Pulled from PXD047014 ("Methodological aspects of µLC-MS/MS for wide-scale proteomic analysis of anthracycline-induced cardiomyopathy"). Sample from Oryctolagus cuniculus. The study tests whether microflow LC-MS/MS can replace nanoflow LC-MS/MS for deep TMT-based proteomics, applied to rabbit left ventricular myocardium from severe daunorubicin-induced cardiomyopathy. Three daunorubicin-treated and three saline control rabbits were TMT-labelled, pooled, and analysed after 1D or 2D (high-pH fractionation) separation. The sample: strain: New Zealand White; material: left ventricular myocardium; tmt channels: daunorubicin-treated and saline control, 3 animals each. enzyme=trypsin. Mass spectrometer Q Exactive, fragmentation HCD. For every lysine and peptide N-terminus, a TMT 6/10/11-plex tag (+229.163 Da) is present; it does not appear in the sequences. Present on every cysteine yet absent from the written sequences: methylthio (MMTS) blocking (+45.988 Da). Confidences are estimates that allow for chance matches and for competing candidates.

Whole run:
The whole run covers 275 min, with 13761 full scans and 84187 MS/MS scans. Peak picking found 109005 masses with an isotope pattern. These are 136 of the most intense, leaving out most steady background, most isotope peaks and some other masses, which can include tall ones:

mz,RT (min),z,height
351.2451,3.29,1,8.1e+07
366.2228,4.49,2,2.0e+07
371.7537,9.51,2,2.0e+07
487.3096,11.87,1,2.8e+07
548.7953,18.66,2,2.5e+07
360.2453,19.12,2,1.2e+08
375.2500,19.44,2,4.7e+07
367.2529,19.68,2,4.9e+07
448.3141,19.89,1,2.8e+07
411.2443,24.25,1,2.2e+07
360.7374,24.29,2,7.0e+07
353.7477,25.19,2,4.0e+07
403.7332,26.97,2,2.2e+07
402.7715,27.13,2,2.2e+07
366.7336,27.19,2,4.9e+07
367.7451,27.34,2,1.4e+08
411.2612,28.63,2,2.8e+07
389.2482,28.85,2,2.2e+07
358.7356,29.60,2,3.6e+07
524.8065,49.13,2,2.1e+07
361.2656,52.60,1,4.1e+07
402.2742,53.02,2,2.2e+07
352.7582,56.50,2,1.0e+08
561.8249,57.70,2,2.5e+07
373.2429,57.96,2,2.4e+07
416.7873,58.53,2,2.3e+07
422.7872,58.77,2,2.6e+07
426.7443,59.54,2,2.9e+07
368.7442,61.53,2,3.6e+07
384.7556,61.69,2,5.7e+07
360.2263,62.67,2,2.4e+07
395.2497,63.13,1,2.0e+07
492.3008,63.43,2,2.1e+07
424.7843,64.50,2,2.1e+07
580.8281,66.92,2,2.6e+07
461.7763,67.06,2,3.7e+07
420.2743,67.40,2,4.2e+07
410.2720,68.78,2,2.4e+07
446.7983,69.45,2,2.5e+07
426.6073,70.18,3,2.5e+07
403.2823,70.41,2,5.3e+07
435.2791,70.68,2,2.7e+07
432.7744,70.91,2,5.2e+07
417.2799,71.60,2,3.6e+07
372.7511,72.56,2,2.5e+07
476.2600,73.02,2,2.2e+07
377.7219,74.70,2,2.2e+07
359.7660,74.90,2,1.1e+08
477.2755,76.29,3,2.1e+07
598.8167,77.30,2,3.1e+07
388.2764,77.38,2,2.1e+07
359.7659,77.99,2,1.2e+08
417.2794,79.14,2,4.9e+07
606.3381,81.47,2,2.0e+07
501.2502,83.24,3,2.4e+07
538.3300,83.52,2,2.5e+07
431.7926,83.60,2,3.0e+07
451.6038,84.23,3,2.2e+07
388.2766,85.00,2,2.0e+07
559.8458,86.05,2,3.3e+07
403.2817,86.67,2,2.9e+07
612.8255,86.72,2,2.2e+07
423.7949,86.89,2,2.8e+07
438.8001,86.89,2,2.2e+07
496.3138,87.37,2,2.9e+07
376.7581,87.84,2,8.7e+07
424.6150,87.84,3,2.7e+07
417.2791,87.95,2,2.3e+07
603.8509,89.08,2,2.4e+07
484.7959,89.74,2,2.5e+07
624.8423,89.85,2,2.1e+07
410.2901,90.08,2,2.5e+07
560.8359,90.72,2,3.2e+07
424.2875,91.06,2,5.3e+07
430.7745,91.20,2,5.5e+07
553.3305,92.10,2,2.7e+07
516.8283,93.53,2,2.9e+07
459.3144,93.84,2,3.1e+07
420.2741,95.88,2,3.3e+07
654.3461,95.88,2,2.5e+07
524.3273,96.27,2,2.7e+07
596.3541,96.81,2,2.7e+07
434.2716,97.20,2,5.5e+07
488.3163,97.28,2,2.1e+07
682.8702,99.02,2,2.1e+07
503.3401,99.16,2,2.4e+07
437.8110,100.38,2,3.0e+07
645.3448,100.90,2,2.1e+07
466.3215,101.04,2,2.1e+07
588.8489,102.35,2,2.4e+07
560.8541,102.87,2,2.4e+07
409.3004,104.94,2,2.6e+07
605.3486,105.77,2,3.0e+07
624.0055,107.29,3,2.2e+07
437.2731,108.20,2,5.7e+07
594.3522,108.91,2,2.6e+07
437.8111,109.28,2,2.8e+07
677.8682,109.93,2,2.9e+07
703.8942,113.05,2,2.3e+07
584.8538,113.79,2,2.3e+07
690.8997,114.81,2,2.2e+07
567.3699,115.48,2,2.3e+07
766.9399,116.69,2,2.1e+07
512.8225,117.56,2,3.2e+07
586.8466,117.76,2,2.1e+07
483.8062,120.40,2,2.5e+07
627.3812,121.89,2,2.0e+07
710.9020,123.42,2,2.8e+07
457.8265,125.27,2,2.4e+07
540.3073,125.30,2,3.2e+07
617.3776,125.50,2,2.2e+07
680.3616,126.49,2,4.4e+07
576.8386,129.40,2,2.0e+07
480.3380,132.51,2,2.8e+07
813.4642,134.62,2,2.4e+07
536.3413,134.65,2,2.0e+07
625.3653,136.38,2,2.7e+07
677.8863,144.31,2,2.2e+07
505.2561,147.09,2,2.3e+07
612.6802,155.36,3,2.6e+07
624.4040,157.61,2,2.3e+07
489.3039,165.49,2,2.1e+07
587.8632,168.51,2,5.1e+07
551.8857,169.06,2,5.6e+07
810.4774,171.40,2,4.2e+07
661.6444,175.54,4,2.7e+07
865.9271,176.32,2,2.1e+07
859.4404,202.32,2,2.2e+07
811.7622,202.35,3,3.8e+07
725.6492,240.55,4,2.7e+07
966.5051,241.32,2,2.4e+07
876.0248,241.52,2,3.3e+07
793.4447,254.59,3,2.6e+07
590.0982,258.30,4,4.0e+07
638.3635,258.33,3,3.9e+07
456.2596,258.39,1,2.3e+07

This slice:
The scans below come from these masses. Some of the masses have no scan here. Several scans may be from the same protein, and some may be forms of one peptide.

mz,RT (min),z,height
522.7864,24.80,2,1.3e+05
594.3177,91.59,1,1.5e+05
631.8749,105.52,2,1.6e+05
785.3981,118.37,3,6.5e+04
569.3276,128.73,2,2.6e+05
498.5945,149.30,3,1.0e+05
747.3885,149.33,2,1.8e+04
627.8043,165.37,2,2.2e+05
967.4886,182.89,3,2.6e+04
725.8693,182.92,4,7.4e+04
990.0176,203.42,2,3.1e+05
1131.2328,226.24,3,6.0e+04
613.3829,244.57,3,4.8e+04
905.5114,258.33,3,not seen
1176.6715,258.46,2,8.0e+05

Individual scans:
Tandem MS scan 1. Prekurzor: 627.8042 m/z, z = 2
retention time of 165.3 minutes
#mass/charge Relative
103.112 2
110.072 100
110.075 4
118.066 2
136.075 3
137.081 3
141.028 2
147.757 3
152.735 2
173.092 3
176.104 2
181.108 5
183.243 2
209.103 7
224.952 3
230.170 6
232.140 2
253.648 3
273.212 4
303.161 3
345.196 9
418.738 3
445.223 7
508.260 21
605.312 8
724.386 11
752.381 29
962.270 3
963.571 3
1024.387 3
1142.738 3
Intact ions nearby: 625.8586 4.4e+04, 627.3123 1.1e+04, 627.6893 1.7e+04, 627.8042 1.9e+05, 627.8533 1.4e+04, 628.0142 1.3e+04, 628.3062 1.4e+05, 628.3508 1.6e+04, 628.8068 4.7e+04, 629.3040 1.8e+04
Peak annotations:
110.072: imm H
752.381: b4
508.260: b2
724.386: a4
345.196: b1
605.312: b3
445.223: b5²⁺
209.103: HA internal
230.170: intact tag
181.108: HA-CO internal
136.075: imm Y
Top candidate: DYPFHAEF
Reliability: weak

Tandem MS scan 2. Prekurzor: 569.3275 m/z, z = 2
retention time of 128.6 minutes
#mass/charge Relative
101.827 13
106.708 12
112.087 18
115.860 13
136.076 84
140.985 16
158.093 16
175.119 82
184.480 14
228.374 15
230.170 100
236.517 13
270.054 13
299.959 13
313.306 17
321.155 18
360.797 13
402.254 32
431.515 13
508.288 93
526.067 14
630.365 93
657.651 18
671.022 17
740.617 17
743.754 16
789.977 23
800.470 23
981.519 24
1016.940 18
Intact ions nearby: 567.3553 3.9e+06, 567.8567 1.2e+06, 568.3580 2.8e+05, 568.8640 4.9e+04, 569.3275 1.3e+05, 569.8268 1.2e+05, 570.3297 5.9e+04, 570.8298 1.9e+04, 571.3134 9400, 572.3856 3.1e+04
Peak annotations:
230.170: intact tag
508.288: y4
630.365: b4
136.076: imm Y
175.119: y1
402.254: b2
800.470: b6
112.087: imm R-NH3
321.155: y2-NH3
158.093: y1-NH3
Top candidate: TAIDLGYR
Reliability: strong

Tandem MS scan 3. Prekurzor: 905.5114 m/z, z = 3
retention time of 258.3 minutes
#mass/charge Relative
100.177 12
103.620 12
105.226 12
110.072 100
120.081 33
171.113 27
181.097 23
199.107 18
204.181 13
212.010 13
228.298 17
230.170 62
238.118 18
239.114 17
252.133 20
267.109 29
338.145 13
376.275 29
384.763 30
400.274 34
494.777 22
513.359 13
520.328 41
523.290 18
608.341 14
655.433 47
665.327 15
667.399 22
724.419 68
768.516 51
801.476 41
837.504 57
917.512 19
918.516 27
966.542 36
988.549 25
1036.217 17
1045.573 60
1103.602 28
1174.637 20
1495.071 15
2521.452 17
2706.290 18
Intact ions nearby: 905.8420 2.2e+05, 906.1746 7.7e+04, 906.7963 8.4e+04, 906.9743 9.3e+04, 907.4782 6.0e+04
Peak annotations:
110.072: imm H
724.419: y5
230.170: intact tag
1045.573: b9
837.504: y6
768.516: b6
655.433: b5
520.328: y3
966.542: y7
400.274: b2
120.081: imm F
376.275: y1
267.109: HE internal
1103.602: y8
171.113: IG internal
988.549: b8
181.097: PT-H2O internal
667.399: y4
1174.637: y9
917.512: b7
199.107: PT internal
239.114: HE-CO internal
513.359: b3
338.145: AHE internal
Top candidate: GLIAAICAGPTALLAHEIGFGSK
Reliability: very strong

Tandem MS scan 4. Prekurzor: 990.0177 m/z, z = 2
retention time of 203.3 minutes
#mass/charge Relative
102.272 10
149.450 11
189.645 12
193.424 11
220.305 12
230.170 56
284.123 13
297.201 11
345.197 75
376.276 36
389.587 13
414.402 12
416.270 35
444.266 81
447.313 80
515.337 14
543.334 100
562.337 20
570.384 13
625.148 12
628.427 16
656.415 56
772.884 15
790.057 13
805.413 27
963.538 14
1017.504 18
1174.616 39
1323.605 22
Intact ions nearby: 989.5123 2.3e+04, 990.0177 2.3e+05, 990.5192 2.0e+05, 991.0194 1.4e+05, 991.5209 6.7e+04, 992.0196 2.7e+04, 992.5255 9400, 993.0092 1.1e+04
Peak annotations:
543.334: b3
444.266: b2
447.313: y2
345.197: b1
230.170: intact tag
656.415: b4
1174.616: y9
376.276: y1
416.270: a2
805.413: b5
1323.605: y10
562.337: y3
1017.504: b7
628.427: a4
515.337: a3
284.123: PDA internal
Top candidate: DVVICPDASLEDAK
Reliability: very strong

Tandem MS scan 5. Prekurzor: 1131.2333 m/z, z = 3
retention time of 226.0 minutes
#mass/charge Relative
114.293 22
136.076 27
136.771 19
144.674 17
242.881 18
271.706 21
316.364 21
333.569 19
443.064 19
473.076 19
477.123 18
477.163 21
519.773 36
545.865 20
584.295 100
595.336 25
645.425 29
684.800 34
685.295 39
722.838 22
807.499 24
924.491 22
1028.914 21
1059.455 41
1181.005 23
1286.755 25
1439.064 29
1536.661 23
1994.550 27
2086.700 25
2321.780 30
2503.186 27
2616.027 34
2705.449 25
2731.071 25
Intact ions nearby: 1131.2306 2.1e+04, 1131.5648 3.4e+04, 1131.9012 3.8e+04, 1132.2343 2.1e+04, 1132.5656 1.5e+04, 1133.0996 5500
Peak annotations:
584.295: b8²⁺
1059.455: y9
519.773: b7²⁺
684.800: y12²⁺
136.076: imm Y
595.336: b3
1536.661: y14
924.491: b6
Top candidate: HLDTEVNEVYISLLPAPPDPEEEEEAAR
Reliability: strong

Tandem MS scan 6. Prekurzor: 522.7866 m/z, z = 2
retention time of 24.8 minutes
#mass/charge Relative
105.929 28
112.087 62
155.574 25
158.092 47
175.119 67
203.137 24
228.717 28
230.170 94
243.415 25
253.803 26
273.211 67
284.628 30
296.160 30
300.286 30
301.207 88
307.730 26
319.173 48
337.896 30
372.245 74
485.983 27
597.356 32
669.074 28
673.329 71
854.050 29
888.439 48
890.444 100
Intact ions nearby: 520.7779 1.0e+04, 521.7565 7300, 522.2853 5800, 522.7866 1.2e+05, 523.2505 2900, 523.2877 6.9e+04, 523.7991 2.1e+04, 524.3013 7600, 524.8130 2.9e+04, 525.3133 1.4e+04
Peak annotations:
230.170: intact tag
301.207: b1
372.245: b2
673.329: y7
175.119: y1
273.211: a1
112.087: imm R-NH3
319.173: y3
158.092: y1-NH3
597.356: b5
Top candidate: AAPAGEGSR
Reliability: very strong

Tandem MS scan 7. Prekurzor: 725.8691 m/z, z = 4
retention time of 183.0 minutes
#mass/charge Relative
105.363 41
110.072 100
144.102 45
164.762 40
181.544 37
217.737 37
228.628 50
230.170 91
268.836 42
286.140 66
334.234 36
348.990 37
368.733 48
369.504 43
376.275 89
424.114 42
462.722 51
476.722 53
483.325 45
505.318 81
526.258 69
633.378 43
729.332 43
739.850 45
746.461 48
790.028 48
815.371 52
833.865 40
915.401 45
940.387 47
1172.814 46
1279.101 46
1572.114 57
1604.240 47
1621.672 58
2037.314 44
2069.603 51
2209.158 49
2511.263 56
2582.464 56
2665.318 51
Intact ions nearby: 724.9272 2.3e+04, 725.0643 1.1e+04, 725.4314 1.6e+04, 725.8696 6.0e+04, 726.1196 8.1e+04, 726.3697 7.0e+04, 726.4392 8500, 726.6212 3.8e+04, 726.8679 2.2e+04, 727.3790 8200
Peak annotations:
110.072: imm H
230.170: intact tag
376.275: y1
505.318: y2
526.258: b7²⁺
286.140: EVG internal
476.722: b6²⁺
815.371: b5
746.461: y4
633.378: y3
Top candidate: HIDCAHVYQNENEVGVALQEK
Reliability: strong

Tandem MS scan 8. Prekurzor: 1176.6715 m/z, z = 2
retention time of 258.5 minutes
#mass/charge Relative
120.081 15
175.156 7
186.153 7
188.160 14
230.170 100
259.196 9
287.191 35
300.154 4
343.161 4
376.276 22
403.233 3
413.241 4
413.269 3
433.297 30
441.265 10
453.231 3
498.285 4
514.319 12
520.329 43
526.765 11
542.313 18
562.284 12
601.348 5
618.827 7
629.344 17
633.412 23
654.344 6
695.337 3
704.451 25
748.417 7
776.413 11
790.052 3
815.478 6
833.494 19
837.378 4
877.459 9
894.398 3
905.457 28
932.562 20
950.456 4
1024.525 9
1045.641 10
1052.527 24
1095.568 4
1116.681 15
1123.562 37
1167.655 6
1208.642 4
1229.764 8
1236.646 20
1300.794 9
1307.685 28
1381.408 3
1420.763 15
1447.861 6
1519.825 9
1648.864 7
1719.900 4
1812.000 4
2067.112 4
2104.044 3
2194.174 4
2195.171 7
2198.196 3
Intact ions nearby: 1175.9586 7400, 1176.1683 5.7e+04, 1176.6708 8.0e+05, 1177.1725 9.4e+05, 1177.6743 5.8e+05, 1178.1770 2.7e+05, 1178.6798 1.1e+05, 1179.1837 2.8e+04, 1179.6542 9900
Peak annotations:
230.170: intact tag
520.329: y3
1123.562: b9
287.191: b1
433.297: y2
1307.685: b11
905.457: b7
704.451: y5
1052.527: b8
633.412: y4
376.276: y1
1236.646: b10
932.562: y7
833.494: y6
542.313: b4
629.344: b5
1116.681: y9
120.081: imm F
1420.763: b12
514.319: a4
776.413: b6
441.265: b3
1045.641: y8
877.459: a7
259.196: a1
1519.825: b13
1024.525: a8
1300.794: y11
1229.764: y10
1648.864: b14
748.417: a6
1167.655: parent-H2O²⁺
1447.861: y12
815.478: y6-H2O
601.348: a5
1719.900: b15
1208.642: a10
413.241: AIVE internal
1095.568: a9
343.161: PGTS internal
300.154: VEA internal
403.233: FALA internal
413.269: a3
Top candidate: GPGTSFEFALAIVEALSGK
Reliability: very strong

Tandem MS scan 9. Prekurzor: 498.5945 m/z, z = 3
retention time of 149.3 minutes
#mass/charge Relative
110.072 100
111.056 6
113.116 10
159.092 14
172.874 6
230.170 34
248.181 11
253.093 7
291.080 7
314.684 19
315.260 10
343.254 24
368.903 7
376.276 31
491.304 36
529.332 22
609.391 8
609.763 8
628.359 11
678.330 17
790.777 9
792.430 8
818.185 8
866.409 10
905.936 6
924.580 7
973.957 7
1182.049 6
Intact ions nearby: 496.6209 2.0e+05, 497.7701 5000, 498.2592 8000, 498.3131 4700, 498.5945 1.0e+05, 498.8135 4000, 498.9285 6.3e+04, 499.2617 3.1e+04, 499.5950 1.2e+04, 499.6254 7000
Peak annotations:
110.072: imm H
491.304: y2
230.170: intact tag
376.276: y1
343.254: b1
529.332: b2
314.684: y3²⁺
678.330: b3
159.092: imm W
628.359: y3
866.409: b5
315.260: a1
253.093: HD internal
Top candidate: LWCTSHDK
Reliability: very strong

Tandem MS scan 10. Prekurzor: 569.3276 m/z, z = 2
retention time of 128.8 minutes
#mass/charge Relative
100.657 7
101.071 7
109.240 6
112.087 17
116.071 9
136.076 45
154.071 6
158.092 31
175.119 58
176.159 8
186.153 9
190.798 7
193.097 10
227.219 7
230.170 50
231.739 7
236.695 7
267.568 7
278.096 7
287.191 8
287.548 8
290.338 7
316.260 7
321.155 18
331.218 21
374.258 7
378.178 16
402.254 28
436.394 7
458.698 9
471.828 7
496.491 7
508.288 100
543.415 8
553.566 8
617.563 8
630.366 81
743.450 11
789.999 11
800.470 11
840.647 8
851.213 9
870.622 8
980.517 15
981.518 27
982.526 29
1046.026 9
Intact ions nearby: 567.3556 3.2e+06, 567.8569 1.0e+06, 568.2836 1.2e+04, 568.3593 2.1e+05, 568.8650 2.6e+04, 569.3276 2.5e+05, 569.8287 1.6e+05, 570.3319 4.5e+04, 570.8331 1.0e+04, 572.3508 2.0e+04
The same precursor as scan 2 and at about the same time. The peaks in common include that scan's b2, b4, b6, y1 and y4.
Peak annotations:
508.288: y4
630.366: b4
175.119: y1
230.170: intact tag
136.076: imm Y
158.092: y1-NH3
402.254: b2
331.218: b1
321.155: y2-NH3
112.087: imm R-NH3
378.178: y3-NH3
800.470: b6
743.450: b5
374.258: a2
Top candidate: TAIDLGYR
Reliability: very strong

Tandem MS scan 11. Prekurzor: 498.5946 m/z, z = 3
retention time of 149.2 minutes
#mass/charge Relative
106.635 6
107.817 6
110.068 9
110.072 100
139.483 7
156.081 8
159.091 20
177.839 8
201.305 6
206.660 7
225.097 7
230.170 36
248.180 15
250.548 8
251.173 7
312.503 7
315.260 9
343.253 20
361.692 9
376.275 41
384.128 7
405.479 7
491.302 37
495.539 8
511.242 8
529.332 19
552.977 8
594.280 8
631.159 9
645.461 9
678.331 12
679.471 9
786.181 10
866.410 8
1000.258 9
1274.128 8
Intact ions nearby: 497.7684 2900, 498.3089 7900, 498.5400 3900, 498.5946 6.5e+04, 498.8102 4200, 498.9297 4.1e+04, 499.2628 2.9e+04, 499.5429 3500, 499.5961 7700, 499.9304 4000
Same precursor as scan 9 and at about the same time. Shared peaks include scan 9's b1, b2, b3, b5, y1 and y2.
Peak annotations:
110.072: imm H
376.275: y1
491.302: y2
230.170: intact tag
343.253: b1
159.091: imm W
529.332: b2
678.331: b3
315.260: a1
866.410: b5
225.097: SH internal
Top candidate: LWCTSHDK
Reliability: very strong

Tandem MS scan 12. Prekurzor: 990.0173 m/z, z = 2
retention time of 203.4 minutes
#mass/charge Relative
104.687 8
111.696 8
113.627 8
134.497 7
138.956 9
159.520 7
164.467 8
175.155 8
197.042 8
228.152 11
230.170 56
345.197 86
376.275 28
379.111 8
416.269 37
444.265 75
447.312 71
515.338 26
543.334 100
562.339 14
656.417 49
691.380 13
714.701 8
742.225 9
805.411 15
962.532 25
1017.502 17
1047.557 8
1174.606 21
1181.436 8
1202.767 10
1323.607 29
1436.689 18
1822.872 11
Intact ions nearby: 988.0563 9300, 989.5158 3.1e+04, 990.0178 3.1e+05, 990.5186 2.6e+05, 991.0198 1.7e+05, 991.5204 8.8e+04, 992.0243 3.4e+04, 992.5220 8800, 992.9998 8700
Same precursor as scan 4 and at about the same time. The peaks in common include scan 4's b4, b5, b7, y1, y2, y3, y9 and y10.
Peak annotations:
543.334: b3
345.197: b1
444.265: b2
447.312: y2
230.170: intact tag
656.417: b4
416.269: a2
1323.607: y10
376.275: y1
515.338: a3
962.532: y7
1174.606: y9
1436.689: y11
1017.502: b7
805.411: b5
562.339: y3
691.380: y4
Top candidate: DVVICPDASLEDAK
Reliability: very strong

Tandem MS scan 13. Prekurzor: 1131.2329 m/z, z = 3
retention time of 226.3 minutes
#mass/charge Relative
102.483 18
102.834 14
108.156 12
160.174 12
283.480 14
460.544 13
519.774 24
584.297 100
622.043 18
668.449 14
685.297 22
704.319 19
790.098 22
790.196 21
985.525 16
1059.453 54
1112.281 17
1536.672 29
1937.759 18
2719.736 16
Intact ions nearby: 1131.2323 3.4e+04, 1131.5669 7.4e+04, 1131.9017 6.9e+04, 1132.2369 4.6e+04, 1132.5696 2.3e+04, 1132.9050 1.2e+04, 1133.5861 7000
The same precursor as scan 5 and at about the same time. Shared peaks include that scan's b7²⁺, b8²⁺, y9 and y14.
Peak annotations:
584.297: b8²⁺
1059.453: y9
1536.672: y14
519.774: b7²⁺
704.319: y6
Top candidate: HLDTEVNEVYISLLPAPPDPEEEEEAAR
Reliability: weak

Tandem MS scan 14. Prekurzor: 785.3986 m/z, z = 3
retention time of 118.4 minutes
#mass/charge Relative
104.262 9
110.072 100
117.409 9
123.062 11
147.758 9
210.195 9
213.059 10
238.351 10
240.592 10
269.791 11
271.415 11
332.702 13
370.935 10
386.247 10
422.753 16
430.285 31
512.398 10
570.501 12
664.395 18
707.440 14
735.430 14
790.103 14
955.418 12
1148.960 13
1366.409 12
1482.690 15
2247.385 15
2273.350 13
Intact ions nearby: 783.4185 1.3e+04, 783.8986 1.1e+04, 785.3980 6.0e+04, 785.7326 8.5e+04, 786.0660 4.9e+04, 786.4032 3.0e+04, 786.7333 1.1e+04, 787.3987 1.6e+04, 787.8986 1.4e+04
Peak annotations:
110.072: imm H
430.285: b2
664.395: b4
1482.690: y13
735.430: b5
707.440: a5
332.702: b4²⁺
Top candidate: TVPHAHPATTEYEFANPSR
Reliability: weak

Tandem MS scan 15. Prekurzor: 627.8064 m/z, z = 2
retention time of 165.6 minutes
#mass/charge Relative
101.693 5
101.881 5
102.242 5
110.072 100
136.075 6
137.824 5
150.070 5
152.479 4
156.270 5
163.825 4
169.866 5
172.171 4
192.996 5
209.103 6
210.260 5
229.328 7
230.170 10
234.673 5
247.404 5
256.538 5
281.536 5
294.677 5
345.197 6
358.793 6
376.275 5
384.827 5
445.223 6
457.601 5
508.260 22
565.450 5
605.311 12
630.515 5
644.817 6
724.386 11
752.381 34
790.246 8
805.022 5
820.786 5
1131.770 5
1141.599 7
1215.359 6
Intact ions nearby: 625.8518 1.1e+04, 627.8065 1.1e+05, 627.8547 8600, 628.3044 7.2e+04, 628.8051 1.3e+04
Peak annotations:
110.072: imm H
752.381: b4
508.260: b2
605.311: b3
724.386: a4
230.170: intact tag
209.103: HA internal
345.197: b1
445.223: b5²⁺
136.075: imm Y
Top candidate: DYPFHAEF
Reliability: weak

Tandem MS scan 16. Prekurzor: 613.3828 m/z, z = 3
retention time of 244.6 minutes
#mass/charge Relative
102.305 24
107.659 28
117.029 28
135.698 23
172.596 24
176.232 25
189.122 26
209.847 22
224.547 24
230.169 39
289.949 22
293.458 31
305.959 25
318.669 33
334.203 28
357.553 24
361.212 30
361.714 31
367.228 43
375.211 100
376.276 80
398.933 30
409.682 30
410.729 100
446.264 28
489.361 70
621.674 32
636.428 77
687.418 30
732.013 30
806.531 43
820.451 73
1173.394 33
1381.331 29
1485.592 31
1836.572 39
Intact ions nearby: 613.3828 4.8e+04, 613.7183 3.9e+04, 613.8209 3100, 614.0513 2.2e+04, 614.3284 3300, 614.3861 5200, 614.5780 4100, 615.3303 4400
Peak annotations:
375.211: b5²⁺
410.729: b6²⁺
376.276: y1
636.428: y3
820.451: b6
489.361: y2
806.531: y5
367.228: b1
230.169: intact tag
318.669: b4²⁺
Top candidate: HPDGLAVLGIFLK
Reliability: very strong

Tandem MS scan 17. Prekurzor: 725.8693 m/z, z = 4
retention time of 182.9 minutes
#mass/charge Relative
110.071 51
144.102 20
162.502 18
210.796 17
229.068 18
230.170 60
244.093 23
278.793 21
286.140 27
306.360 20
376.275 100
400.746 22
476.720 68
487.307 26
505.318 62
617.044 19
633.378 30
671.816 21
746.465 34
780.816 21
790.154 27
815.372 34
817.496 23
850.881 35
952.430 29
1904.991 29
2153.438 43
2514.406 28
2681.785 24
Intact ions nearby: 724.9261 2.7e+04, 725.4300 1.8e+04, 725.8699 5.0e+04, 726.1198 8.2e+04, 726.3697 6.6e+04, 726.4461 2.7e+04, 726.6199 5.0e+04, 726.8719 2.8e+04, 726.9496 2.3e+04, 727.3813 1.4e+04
Same precursor as scan 7 and at about the same time. Shared peaks include scan 7's b5, b6²⁺, y1, y2, y3 and y4.
Peak annotations:
376.275: y1
476.720: b6²⁺
505.318: y2
230.170: intact tag
110.071: imm H
746.465: y4
815.372: b5
633.378: y3
952.430: b6
286.140: EVG internal
487.307: y2-H2O
244.093: NE internal
817.496: y5
671.816: b9²⁺
Top candidate: HIDCAHVYQNENEVGVALQEK
Reliability: strong

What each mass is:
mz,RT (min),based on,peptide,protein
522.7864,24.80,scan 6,AAPAGEGSR,HSPB2
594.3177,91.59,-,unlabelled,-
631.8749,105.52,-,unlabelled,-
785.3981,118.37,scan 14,TVPHAHPATTEYEFANPSR (uncertain),"HSPB2, if the peptide is right"
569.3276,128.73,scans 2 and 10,TAIDLGYR,AKR1B1
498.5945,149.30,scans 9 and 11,LWCTSHDK,AKR1B1
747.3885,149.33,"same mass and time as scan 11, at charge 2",LWCTSHDK,AKR1B1
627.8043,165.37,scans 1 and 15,DYPFHAEF (uncertain),"AKR1B1, if the peptide is right"
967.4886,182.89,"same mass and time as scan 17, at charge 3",HIDCAHVYQNENEVGVALQEK,AKR1B1
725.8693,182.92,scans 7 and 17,HIDCAHVYQNENEVGVALQEK,AKR1B1
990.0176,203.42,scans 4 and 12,DVVICPDASLEDAK,PARK7
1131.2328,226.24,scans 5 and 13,HLDTEVNEVYISLLPAPPDPEEEEEAAR,HSPB2
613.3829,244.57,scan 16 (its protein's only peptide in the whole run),HPDGLAVLGIFLK,CA2 (rests on one peptide)
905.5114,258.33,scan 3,GLIAAICAGPTALLAHEIGFGSK,PARK7
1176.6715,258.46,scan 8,GPGTSFEFALAIVEALSGK,PARK7

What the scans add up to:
- Scans 2, 7, 9, 10, 11 and 17: 3 peptides of Aldo-keto reductase family 1 member B1 (AKR1B1, P15122). These scans cover residues 34-62 and 79-86 of its 316 residues. Scans 1 and 15 may belong here too.
- Scans 3, 4, 8 and 12: 3 peptides of Parkinson disease protein 7 homolog (PARK7, G1TBS1). These scans cover residues 49-62, 100-122 and 157-175 of its 189 residues.
- Scans 5 and 6: 2 peptides of Heat shock protein beta-2 (HSPB2, G1T4G1). These scans cover residues 53-61 and 152-179 of its 182 residues. Scans 13 and 14 may belong here too.